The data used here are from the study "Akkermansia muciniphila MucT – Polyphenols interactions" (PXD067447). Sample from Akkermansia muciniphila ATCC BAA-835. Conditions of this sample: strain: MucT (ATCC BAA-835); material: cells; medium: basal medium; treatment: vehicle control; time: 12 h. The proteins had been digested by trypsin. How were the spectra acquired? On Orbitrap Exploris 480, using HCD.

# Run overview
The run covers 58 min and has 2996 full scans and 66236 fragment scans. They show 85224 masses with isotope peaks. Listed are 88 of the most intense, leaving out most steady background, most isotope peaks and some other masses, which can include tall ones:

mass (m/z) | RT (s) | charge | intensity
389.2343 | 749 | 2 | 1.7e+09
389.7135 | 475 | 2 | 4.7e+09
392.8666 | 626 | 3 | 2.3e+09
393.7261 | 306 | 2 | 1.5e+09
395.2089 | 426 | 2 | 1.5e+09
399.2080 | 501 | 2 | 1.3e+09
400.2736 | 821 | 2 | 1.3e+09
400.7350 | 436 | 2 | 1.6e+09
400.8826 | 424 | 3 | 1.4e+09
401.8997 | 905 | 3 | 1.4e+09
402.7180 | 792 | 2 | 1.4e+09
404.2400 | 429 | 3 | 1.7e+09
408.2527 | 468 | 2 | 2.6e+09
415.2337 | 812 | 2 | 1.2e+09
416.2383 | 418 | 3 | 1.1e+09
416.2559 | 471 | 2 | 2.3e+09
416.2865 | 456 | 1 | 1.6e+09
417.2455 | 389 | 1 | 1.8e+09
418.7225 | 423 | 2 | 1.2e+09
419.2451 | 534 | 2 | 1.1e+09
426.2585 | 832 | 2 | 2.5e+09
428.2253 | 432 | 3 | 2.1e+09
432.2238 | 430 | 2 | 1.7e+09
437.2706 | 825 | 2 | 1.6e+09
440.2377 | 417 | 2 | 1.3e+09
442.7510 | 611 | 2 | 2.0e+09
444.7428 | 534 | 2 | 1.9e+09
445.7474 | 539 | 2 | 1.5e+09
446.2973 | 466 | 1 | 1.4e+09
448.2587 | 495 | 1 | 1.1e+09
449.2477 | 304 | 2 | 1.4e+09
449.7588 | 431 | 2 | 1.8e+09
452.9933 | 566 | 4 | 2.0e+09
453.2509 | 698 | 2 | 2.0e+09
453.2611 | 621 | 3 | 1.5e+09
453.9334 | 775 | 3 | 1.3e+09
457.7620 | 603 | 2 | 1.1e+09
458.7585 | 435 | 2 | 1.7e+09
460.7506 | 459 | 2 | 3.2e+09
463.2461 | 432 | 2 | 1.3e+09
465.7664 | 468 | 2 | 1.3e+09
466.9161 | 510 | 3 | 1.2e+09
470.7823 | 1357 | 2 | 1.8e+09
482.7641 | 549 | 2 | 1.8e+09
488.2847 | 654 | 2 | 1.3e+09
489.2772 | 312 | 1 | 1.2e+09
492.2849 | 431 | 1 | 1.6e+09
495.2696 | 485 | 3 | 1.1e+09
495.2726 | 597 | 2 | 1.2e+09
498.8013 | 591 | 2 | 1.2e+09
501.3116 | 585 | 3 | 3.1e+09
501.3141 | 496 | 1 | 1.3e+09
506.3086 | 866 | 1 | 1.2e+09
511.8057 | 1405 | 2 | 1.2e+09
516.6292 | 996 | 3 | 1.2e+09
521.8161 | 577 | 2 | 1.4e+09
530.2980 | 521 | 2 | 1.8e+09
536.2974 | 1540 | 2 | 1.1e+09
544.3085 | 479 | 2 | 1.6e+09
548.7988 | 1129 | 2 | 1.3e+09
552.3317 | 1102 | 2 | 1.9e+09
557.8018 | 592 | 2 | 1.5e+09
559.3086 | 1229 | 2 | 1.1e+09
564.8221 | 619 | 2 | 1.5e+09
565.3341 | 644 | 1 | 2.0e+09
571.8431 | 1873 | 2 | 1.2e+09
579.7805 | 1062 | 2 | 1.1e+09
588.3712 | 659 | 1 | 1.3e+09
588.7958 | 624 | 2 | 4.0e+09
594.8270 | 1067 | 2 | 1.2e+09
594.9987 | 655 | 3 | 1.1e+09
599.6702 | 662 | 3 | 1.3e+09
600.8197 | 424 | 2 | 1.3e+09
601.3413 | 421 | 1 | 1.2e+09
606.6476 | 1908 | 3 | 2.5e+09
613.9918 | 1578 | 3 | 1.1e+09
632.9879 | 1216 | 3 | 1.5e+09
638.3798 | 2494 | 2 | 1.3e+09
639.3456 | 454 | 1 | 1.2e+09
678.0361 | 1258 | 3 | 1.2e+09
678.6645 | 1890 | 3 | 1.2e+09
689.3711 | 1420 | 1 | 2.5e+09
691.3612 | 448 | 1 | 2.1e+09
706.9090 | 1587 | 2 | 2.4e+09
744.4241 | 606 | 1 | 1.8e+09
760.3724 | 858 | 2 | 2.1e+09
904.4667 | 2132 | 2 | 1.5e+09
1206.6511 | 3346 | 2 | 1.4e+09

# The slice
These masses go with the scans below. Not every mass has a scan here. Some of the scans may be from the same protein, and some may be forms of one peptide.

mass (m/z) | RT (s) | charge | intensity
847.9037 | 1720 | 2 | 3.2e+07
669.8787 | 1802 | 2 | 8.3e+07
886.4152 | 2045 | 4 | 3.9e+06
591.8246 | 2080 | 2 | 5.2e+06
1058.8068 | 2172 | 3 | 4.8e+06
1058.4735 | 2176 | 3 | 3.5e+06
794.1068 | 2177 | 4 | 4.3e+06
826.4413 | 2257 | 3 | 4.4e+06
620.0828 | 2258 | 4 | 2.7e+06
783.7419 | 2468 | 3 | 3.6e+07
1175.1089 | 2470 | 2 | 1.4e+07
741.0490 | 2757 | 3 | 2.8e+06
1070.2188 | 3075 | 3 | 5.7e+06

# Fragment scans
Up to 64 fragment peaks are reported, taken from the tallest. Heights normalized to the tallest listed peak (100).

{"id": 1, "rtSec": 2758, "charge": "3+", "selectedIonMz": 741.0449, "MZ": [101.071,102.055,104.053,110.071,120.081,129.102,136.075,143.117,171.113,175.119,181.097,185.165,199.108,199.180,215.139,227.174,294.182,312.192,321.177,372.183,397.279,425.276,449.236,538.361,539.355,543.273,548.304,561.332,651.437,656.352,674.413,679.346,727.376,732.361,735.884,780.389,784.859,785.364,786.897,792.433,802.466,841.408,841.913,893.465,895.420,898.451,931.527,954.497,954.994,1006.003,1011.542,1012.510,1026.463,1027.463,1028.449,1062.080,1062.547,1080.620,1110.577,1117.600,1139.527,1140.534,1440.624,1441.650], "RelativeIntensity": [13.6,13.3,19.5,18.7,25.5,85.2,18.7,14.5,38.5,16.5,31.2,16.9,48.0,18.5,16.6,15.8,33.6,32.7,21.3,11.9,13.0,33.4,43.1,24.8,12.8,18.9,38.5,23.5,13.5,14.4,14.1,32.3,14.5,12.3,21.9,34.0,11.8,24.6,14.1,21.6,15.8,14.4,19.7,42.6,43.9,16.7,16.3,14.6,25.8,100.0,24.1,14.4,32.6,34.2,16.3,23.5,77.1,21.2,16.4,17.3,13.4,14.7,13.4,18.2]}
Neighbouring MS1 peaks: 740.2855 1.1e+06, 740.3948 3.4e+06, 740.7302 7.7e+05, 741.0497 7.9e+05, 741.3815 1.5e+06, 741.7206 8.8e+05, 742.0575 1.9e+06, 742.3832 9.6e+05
ID: GISEYVTPEQWEQLTATLR [90%]
Ion assignments: [(101.07, "imm Q"), (102.06, "imm E"), (136.08, "imm Y"), (143.12, "a2"), (171.11, "b2"), (175.12, "y1"), (561.33, "y5"), (674.41, "y6"), (679.35, "y11-NH3²⁺"), (727.38, "y12-H2O²⁺"), (732.36, "b7-H2O"), (786.90, "y13²⁺"), (802.47, "y7"), (931.53, "y8"), (1117.60, "y9")]

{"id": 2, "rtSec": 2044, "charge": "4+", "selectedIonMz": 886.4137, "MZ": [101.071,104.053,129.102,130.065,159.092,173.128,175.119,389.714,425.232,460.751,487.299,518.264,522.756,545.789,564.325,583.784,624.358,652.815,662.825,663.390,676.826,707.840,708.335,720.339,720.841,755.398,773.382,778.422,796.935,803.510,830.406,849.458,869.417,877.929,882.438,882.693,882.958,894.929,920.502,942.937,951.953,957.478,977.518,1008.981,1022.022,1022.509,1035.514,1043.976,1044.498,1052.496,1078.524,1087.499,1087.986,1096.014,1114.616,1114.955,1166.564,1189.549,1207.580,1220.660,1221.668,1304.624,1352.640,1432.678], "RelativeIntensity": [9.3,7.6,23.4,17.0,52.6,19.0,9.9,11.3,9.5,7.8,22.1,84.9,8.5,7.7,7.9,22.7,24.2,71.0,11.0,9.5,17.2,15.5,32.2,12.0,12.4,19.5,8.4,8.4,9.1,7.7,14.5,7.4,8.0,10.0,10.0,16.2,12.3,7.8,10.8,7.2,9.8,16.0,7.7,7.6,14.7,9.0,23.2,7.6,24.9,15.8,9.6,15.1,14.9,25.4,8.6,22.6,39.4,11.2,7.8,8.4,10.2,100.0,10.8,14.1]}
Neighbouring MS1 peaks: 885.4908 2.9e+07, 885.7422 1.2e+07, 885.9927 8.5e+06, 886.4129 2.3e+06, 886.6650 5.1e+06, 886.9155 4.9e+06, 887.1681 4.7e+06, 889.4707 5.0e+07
ID: GALKGHVDAADMWSSNNENLQPYSAMMHGLAAR [99%]
Ion assignments: [(101.07, "a2"), (104.05, "imm M"), (159.09, "imm W"), (175.12, "y1"), (389.71, "b8²⁺"), (425.23, "b9²⁺"), (460.75, "b10²⁺"), (487.30, "y5"), (518.26, "b11²⁺"), (522.76, "y10²⁺"), (564.33, "b6"), (583.78, "b12²⁺"), (624.36, "y6"), (652.82, "y12²⁺"), (663.39, "b7"), (676.83, "b13²⁺"), (707.84, "y13-H2O²⁺"), (708.34, "y13-NH3²⁺"), (720.34, "b14²⁺"), (720.84, "b14²⁺ M+1"), (755.40, "y7"), (773.38, "y14²⁺"), (778.42, "b8"), (830.41, "y15²⁺"), (849.46, "b9"), (869.42, "y8-NH3"), (894.93, "y16²⁺"), (920.50, "b10"), (942.94, "y17-H2O²⁺"), (951.95, "y17²⁺"), (957.48, "y9"), (1008.98, "y18²⁺"), (1035.51, "b11"), (1043.98, "y19-NH3²⁺"), (1044.50, "y10"), (1052.50, "y19²⁺"), (1087.50, "y20-NH3²⁺"), (1096.01, "y20²⁺"), (1166.56, "b12"), (1189.55, "y11-H2O"), (1207.58, "y11"), (1304.62, "y12"), (1352.64, "b13"), (1432.68, "y13")]

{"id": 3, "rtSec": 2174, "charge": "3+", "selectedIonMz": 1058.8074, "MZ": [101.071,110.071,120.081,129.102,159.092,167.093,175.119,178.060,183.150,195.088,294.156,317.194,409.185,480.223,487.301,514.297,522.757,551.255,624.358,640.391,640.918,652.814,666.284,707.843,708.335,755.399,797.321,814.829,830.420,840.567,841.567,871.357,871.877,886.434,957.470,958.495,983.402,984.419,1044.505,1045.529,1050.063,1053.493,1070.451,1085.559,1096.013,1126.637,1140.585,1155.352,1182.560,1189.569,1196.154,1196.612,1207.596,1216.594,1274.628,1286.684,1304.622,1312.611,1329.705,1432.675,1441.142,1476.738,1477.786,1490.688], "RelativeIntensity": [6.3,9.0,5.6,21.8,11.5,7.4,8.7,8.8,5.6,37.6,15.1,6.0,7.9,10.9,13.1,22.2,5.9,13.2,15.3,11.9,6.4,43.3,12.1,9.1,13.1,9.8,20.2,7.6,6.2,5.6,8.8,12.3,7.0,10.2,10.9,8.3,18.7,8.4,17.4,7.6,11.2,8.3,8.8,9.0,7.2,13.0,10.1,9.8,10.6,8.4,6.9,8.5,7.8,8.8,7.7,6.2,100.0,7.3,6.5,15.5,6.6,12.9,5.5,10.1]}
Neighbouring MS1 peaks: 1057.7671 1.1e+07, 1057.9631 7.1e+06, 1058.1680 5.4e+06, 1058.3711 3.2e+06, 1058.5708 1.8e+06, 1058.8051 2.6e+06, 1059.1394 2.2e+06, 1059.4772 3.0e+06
ID: GHVDAADMWSSNNENLQPYSAMMHGLAAR via the M+1 peak [99%]
Ion assignments: [(101.07, "imm Q"), (110.07, "imm H"), (159.09, "imm W"), (167.09, "a2"), (175.12, "y1"), (195.09, "b2"), (294.16, "b3"), (317.19, "y3"), (409.19, "b4"), (480.22, "b5"), (487.30, "y5"), (522.76, "y10²⁺"), (551.26, "b6"), (624.36, "y6"), (652.81, "y12²⁺"), (666.28, "b7"), (707.84, "y13-H2O²⁺"), (708.34, "y13-NH3²⁺"), (755.40, "y7"), (797.32, "b8"), (814.83, "b15²⁺"), (830.42, "y15²⁺"), (871.36, "b16²⁺"), (886.43, "y8"), (957.47, "y9"), (983.40, "b9"), (1044.51, "y10"), (1070.45, "b10"), (1096.01, "y20²⁺"), (1189.57, "y11-H2O"), (1304.62, "y12"), (1432.68, "y13")]

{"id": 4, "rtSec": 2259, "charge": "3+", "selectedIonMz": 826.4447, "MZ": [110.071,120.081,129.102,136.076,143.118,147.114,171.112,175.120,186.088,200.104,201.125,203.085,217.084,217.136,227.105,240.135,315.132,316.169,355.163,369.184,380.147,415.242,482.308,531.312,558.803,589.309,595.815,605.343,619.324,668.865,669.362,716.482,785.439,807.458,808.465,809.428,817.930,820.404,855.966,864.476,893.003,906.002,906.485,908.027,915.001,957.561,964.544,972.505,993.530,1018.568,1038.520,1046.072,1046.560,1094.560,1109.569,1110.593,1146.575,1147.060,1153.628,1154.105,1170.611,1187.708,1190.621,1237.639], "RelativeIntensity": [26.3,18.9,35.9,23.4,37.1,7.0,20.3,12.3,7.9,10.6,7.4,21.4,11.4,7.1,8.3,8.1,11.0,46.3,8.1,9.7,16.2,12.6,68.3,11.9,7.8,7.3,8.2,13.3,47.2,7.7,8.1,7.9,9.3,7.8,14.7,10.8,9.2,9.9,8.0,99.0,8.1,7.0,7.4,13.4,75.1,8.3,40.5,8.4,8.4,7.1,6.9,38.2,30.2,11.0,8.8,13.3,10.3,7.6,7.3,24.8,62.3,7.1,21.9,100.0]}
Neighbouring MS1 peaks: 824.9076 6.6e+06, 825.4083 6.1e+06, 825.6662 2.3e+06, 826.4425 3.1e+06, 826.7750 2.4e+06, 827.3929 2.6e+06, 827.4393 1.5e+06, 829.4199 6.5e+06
Against scan 1, this peptide measures about 256.20 Da heavier. Shared peaks include that scan's b2. Moved by the same mass, divided by the ion's charge: that scan's y8 to 1187.71 (y10 here), y13²⁺ to 915.00 (y15²⁺ here).
ID: GISEYVTPEQWEQLTATLRKK [90%]
Ion assignments: [(129.10, "y1-H2O"), (136.08, "imm Y"), (143.12, "a2"), (147.11, "y1"), (171.11, "b2"), (240.14, "b3-H2O"), (355.16, "int. PEQ"), (369.18, "b4-H2O"), (380.15, "int. SEY"), (716.48, "y6"), (855.97, "y14-NH3²⁺"), (864.48, "y14²⁺"), (906.00, "y15-H2O²⁺"), (906.49, "y15-NH3²⁺"), (915.00, "y15²⁺"), (964.54, "y16²⁺"), (1046.07, "y17²⁺"), (1110.59, "y18²⁺"), (1154.11, "y19²⁺"), (1187.71, "y10")]

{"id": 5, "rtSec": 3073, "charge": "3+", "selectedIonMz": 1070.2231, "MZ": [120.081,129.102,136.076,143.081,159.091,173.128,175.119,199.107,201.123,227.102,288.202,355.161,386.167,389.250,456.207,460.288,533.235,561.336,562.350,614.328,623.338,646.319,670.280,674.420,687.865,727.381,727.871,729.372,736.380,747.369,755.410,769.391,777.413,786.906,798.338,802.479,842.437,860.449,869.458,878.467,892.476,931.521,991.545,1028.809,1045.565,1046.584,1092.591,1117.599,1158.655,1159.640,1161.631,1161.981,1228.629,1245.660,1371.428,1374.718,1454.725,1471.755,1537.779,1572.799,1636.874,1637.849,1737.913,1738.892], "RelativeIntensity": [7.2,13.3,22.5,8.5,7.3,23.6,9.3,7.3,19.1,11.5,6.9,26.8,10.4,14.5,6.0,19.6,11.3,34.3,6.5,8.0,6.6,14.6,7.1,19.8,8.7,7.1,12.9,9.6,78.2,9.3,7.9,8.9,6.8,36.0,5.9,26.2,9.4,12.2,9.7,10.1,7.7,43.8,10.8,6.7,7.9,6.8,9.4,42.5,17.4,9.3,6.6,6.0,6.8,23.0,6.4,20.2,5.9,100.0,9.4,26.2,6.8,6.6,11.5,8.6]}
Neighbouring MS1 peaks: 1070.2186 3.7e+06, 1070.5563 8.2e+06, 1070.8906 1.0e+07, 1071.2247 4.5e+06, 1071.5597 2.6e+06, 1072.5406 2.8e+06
Against scan 1, the neutral mass is about 987.53 Da heavier. Recurring here: scan 1's y1, y5, y6, y7, y8, y9 and y13²⁺. Shifted by that mass: that scan's b2 to 1158.66 (b12 here).
ID: AAAGDFITLKGISEYVTPEQWEQLTATLR [99%]
Ion assignments: [(120.08, "imm F"), (136.08, "imm Y"), (143.08, "b2"), (159.09, "imm W"), (173.13, "int. IS-CO"), (175.12, "y1"), (199.11, "int. TP"), (201.12, "int. IS"), (227.10, "int. PE"), (288.20, "y2"), (355.16, "int. PEQ"), (386.17, "b5"), (389.25, "y3"), (456.21, "int. TPEQ"), (460.29, "y4"), (533.24, "b6"), (561.34, "y5"), (623.34, "b13²⁺"), (646.32, "b7"), (670.28, "int. PEQWE"), (674.42, "y6"), (687.87, "b14²⁺"), (727.38, "y12-H2O²⁺"), (727.87, "y12-NH3²⁺"), (736.38, "y12²⁺"), (747.37, "b8"), (769.39, "b15²⁺"), (786.91, "y13²⁺"), (798.34, "int. PEQWEQ"), (802.48, "y7"), (842.44, "b9-H2O"), (860.45, "b9"), (869.46, "b17²⁺"), (931.52, "y8"), (1045.57, "b11"), (1117.60, "y9"), (1158.66, "b12"), (1228.63, "y10-NH3"), (1374.72, "b14"), (1454.73, "y12-NH3"), (1471.76, "y12"), (1537.78, "b15"), (1572.80, "y13"), (1636.87, "b16"), (1737.91, "b17")]

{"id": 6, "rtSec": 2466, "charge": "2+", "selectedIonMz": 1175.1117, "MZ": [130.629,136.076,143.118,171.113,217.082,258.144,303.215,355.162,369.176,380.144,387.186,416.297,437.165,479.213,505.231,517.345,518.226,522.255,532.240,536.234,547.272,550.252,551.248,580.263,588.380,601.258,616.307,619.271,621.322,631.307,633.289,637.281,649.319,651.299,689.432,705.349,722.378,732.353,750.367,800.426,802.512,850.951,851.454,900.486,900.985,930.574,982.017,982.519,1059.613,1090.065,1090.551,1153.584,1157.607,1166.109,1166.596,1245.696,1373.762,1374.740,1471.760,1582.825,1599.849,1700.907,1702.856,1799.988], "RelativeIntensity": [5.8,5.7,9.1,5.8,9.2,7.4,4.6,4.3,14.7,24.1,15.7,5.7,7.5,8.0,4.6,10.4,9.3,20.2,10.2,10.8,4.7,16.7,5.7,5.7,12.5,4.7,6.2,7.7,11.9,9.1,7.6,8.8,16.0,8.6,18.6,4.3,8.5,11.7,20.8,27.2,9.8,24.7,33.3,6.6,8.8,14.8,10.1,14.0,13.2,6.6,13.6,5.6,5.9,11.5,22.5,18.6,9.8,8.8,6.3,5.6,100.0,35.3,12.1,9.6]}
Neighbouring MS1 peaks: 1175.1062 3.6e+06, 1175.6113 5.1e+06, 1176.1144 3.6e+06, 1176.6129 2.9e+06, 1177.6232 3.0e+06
Compared with scan 1, the neutral mass is about 128.10 Da heavier. The peaks in common include that scan's b2. Shifted by that mass: that scan's y1 to 303.22 (y2 here), y5 to 689.43 (y6 here), y6 to 802.51 (y7 here), y7 to 930.57 (y8 here), y8 to 1059.61 (y9 here).
ID: GISEYVTPEQWEQLTATLRK [99%]
Ion assignments: [(136.08, "imm Y"), (143.12, "a2"), (171.11, "b2"), (217.08, "int. SE"), (258.14, "b3"), (303.22, "y2"), (355.16, "int. PEQ"), (369.18, "b4-H2O"), (380.14, "int. SEY"), (387.19, "b4"), (416.30, "y3"), (479.21, "int. SEYV"), (517.35, "y4"), (522.26, "a5"), (532.24, "b5-H2O"), (550.25, "b5"), (588.38, "y5"), (621.32, "a6"), (631.31, "b6-H2O"), (649.32, "b6"), (689.43, "y6"), (732.35, "b7-H2O"), (750.37, "b7"), (800.43, "y13²⁺"), (802.51, "y7"), (850.95, "y14²⁺"), (851.45, "y14²⁺ M+1"), (900.49, "y15²⁺"), (900.99, "y15²⁺ M+1"), (930.57, "y8"), (982.02, "y16²⁺"), (982.52, "y16²⁺ M+1"), (1059.61, "y9"), (1090.07, "y18²⁺"), (1166.11, "precursor-H2O²⁺"), (1166.60, "precursor-NH3²⁺"), (1245.70, "y10"), (1373.76, "y11"), (1582.83, "y13-NH3"), (1599.85, "y13"), (1700.91, "y14")]

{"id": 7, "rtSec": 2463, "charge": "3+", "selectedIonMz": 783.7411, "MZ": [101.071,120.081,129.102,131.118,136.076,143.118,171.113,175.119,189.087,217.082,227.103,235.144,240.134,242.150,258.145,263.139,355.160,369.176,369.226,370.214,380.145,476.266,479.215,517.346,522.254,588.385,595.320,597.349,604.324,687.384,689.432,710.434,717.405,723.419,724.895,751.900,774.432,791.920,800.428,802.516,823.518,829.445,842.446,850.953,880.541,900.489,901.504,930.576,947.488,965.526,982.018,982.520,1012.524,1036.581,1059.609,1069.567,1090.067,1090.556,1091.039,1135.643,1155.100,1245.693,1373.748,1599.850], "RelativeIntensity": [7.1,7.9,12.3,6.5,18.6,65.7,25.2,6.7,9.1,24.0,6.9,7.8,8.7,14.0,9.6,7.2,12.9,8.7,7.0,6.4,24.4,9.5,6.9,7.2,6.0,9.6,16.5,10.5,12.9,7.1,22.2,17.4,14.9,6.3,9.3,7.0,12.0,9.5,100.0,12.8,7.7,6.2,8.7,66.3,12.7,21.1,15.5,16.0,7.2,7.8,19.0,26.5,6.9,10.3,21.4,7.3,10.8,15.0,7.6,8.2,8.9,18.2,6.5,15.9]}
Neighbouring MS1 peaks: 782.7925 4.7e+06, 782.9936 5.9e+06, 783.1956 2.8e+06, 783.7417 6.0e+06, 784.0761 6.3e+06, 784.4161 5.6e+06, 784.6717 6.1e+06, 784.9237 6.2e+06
The same neutral mass as scan 6, in a different charge state and at about the same time. Recurring here: that scan's y10, y11, y13, y13²⁺, y14²⁺, y15²⁺, y16²⁺ and y18²⁺.
ID: GISEYVTPEQWEQLTATLRK [99%]
Ion assignments: [(101.07, "imm Q"), (129.10, "y1-H2O"), (136.08, "imm Y"), (143.12, "a2"), (171.11, "b2"), (189.09, "int. SE-CO"), (217.08, "int. SE"), (227.10, "int. PE"), (235.14, "int. YV-CO"), (240.13, "b3-H2O"), (242.15, "int. QL"), (258.15, "b3"), (263.14, "int. YV"), (355.16, "int. PEQ"), (369.18, "b4-H2O"), (380.15, "int. SEY"), (479.22, "int. SEYV"), (517.35, "y4"), (588.39, "y5"), (687.38, "y11²⁺"), (689.43, "y6"), (751.90, "y12²⁺"), (791.92, "y13-NH3²⁺"), (800.43, "y13²⁺"), (802.52, "y7"), (842.45, "y14-NH3²⁺"), (850.95, "y14²⁺"), (900.49, "y15²⁺"), (930.58, "y8"), (982.02, "y16²⁺"), (982.52, "y16²⁺ M+1"), (1059.61, "y9"), (1090.07, "y18²⁺"), (1245.69, "y10"), (1373.75, "y11"), (1599.85, "y13")]
Another precursor seems to contribute: RIQQALLGLDSDESVKKNSFAILQGLMR (4+, m/z 783.44): y1 175.12, y4 476.27, b5 597.35, y5 604.32, b6 710.43, y6 717.41, b7 823.52, b8 880.54

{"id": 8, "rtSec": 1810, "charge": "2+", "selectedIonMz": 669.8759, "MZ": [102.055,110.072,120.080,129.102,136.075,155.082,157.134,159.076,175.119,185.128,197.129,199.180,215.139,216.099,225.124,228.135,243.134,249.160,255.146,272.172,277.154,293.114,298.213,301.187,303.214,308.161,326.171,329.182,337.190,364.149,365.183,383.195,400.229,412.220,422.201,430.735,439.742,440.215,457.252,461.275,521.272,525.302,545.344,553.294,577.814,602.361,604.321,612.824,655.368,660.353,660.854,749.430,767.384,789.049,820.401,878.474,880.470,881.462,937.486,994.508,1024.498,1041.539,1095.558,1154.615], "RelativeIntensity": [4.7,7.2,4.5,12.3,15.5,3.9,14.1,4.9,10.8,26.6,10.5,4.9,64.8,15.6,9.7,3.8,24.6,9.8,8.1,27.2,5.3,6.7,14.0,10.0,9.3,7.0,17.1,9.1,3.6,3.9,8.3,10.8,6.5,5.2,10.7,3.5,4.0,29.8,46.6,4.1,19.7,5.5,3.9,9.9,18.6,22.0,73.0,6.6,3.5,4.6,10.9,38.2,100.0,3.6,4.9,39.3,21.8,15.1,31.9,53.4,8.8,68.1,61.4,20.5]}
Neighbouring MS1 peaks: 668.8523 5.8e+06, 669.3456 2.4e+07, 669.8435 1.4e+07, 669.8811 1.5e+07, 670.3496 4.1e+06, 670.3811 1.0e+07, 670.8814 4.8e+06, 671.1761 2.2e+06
ID: ALIYEFGLEKR [99%]
Ion assignments: [(102.06, "imm E"), (120.08, "imm F"), (136.08, "imm Y"), (157.13, "a2"), (175.12, "y1"), (185.13, "b2"), (298.21, "b3"), (303.21, "y2"), (430.74, "y7-H2O²⁺"), (439.74, "y7²⁺"), (461.28, "b4"), (521.27, "y8²⁺"), (545.34, "y4"), (577.81, "y9²⁺"), (602.36, "y5"), (749.43, "y6"), (878.47, "y7"), (1041.54, "y8"), (1154.62, "y9")]
Another precursor seems to contribute: ELTGGLYFGQPR (2+, m/z 669.35): b2 243.13, y2 272.17, y3 400.23, y4 457.25, y5 604.32, y6 767.38, y7 880.47, y8 937.49, y9 994.51, y10 1095.56

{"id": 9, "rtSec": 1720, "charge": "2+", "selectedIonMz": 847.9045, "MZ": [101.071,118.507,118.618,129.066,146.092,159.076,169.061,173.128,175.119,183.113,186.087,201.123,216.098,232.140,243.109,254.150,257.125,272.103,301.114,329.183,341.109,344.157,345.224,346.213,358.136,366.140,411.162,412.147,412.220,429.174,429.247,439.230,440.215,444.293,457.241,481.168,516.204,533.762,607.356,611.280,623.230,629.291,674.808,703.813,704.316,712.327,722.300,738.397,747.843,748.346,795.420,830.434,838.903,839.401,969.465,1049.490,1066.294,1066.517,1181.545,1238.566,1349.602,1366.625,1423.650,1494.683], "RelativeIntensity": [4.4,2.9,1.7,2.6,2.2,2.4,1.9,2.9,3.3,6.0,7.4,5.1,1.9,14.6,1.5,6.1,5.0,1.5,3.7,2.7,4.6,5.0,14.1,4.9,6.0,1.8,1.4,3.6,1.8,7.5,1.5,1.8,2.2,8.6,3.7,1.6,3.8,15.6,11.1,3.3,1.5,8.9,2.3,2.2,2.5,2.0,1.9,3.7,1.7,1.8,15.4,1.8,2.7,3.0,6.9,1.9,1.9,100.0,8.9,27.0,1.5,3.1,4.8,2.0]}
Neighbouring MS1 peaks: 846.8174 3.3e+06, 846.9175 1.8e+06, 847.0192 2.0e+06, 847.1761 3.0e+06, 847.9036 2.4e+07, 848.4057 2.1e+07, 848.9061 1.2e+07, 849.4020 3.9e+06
ID: LSAGQGDPC[Propionamide]GMYVLGR [90%]
Ion assignments: [(101.07, "imm Q"), (129.07, "int. AG"), (159.08, "int. SA"), (173.13, "a2"), (175.12, "y1"), (183.11, "b2-H2O"), (186.09, "int. GQ"), (201.12, "b2"), (216.10, "int. SAG"), (232.14, "y2"), (243.11, "int. GQG"), (254.15, "b3-H2O"), (257.13, "int. AGQ"), (301.11, "int. QGD"), (329.18, "b4"), (344.16, "int. SAGQ"), (345.22, "y3"), (358.14, "int. GQGD"), (429.25, "a5"), (439.23, "b5-H2O"), (440.22, "b5-NH3"), (444.29, "y4"), (457.24, "b5"), (533.76, "y9²⁺"), (607.36, "y5"), (611.28, "b7-H2O"), (623.23, "int. PC[Propionamide]GMY"), (629.29, "b7"), (674.81, "y12-H2O²⁺"), (703.81, "y13-NH3²⁺"), (704.32, "y13-NH3²⁺ M+1"), (712.33, "y13²⁺"), (722.30, "int. PC[Propionamide]GMYV"), (738.40, "y6"), (747.84, "y14²⁺"), (748.35, "y14²⁺ M+1"), (795.42, "y7"), (838.90, "precursor-H2O²⁺"), (839.40, "precursor-H2O²⁺ M+1"), (969.47, "y8"), (1049.49, "y9-NH3"), (1066.52, "y9"), (1181.55, "y10"), (1238.57, "y11"), (1349.60, "y12-NH3"), (1366.63, "y12"), (1423.65, "y13"), (1494.68, "y14")]

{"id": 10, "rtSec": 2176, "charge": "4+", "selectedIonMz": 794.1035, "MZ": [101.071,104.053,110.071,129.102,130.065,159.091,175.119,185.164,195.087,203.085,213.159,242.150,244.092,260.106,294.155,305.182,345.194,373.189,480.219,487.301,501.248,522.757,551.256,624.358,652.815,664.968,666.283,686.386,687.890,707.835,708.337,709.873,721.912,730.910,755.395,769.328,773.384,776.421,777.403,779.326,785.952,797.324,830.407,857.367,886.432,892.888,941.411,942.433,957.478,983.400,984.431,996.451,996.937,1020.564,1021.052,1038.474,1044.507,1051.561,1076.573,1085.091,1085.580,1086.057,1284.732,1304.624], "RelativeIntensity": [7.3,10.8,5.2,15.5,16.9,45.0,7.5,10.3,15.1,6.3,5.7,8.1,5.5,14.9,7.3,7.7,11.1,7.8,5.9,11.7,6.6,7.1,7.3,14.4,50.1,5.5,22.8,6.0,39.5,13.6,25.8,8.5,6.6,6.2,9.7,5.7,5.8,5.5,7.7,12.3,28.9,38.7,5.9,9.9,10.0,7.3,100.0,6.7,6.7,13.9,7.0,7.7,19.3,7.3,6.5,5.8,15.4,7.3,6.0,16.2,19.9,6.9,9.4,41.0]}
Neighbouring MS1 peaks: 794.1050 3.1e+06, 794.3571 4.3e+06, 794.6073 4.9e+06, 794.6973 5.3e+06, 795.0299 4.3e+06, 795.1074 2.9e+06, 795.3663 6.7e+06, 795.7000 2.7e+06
Compared with scan 2, this peptide measures about 369.24 Da lighter. The peaks in common include that scan's y7, y9, y10, y10²⁺, y12, y12²⁺, y14²⁺ and y15²⁺. Moved by the same mass: scan 2's b6 to 195.09 (b2 here), b7 to 294.16 (b3 here), b9 to 480.22 (b5 here), b10 to 551.26 (b6 here), b11 to 666.28 (b7 here).
ID: GHVDAADMWSSNNENLQPYSAMMHGLAAR [99%]
Ion assignments: [(101.07, "imm Q"), (104.05, "imm M"), (110.07, "imm H"), (159.09, "imm W"), (175.12, "y1"), (195.09, "b2"), (203.09, "int. AM"), (242.15, "int. LQ"), (244.09, "int. NE"), (294.16, "b3"), (480.22, "b5"), (487.30, "y5"), (522.76, "y10²⁺"), (551.26, "b6"), (624.36, "y6"), (652.82, "y12²⁺"), (666.28, "b7"), (707.84, "y13-H2O²⁺"), (708.34, "y13-NH3²⁺"), (755.40, "y7"), (769.33, "a8"), (773.38, "y14²⁺"), (797.32, "b8"), (830.41, "y15²⁺"), (886.43, "y8"), (957.48, "y9"), (983.40, "b9"), (1044.51, "y10"), (1304.62, "y12")]

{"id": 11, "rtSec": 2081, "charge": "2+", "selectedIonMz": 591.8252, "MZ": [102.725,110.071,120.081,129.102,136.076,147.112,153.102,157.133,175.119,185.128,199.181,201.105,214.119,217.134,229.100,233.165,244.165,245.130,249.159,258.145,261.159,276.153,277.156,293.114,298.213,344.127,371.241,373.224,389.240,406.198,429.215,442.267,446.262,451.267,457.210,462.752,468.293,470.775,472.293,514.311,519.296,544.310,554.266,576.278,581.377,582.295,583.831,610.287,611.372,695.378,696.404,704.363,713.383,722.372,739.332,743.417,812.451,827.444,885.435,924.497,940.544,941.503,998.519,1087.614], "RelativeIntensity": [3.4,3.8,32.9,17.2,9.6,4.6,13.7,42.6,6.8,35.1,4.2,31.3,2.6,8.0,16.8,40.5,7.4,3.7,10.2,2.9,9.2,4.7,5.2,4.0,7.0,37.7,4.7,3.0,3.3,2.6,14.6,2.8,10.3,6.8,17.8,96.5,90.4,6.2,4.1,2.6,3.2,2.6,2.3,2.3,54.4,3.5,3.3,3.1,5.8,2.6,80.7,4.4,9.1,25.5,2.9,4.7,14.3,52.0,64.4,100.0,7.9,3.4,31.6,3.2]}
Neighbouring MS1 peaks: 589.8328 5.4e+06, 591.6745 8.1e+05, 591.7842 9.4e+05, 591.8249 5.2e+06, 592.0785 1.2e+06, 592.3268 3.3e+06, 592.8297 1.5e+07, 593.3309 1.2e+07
Relative to scan 8, the neutral mass is about 156.10 Da lighter. Recurring here: scan 8's b2 and b3. Moved by the same mass: scan 8's y2 to 147.11 (y1 here), y4 to 389.24 (y3 here), y5 to 446.26 (y4 here), y7 to 722.37 (y6 here), y8 to 885.44 (y7 here).
ID: ALIYEFGLEK [99%]
Ion assignments: [(120.08, "imm F"), (129.10, "y1-H2O"), (136.08, "imm Y"), (147.11, "y1"), (157.13, "a2"), (185.13, "b2"), (258.15, "y2-H2O"), (276.15, "y2"), (298.21, "b3"), (389.24, "y3"), (406.20, "int. IYE"), (446.26, "y4"), (704.36, "y6-H2O"), (722.37, "y6"), (885.44, "y7"), (998.52, "y8")]

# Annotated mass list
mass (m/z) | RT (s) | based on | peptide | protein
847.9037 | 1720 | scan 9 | LSAGQGDPC[Propionamide]GMYVLGR | Sel1 domain protein repeat-containing protein (B2UPU2)
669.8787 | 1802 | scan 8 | ALIYEFGLEKR | Sel1 domain protein repeat-containing protein (B2UPU2)
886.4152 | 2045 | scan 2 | GALKGHVDAADMWSSNNENLQPYSAMMHGLAAR | Sel1 domain protein repeat-containing protein (B2UPU2)
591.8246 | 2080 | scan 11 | ALIYEFGLEK | Sel1 domain protein repeat-containing protein (B2UPU2)
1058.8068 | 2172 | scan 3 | GHVDAADMWSSNNENLQPYSAMMHGLAAR via the M+1 peak | Sel1 domain protein repeat-containing protein (B2UPU2)
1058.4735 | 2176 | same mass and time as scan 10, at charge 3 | GHVDAADMWSSNNENLQPYSAMMHGLAAR | Sel1 domain protein repeat-containing protein (B2UPU2)
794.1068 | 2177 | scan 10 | GHVDAADMWSSNNENLQPYSAMMHGLAAR | Sel1 domain protein repeat-containing protein (B2UPU2)
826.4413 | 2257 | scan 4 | GISEYVTPEQWEQLTATLRKK | Sel1 domain protein repeat-containing protein (B2UPU2)
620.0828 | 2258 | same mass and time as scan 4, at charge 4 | GISEYVTPEQWEQLTATLRKK | Sel1 domain protein repeat-containing protein (B2UPU2)
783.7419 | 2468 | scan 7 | GISEYVTPEQWEQLTATLRK | Sel1 domain protein repeat-containing protein (B2UPU2)
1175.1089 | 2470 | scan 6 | GISEYVTPEQWEQLTATLRK | Sel1 domain protein repeat-containing protein (B2UPU2)
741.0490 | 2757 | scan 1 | GISEYVTPEQWEQLTATLR | Sel1 domain protein repeat-containing protein (B2UPU2)
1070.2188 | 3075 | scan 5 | AAAGDFITLKGISEYVTPEQWEQLTATLR | Sel1 domain protein repeat-containing protein (B2UPU2)

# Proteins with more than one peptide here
- Scans 1, 2, 3, 4, 5, 6, 7, 8, 9, 10 and 11: 9 peptides of Sel1 domain protein repeat-containing protein (Amuc_2163, B2UPU2). These scans cover residues 471-501, 537-563 and 574-606 of its 920 residues.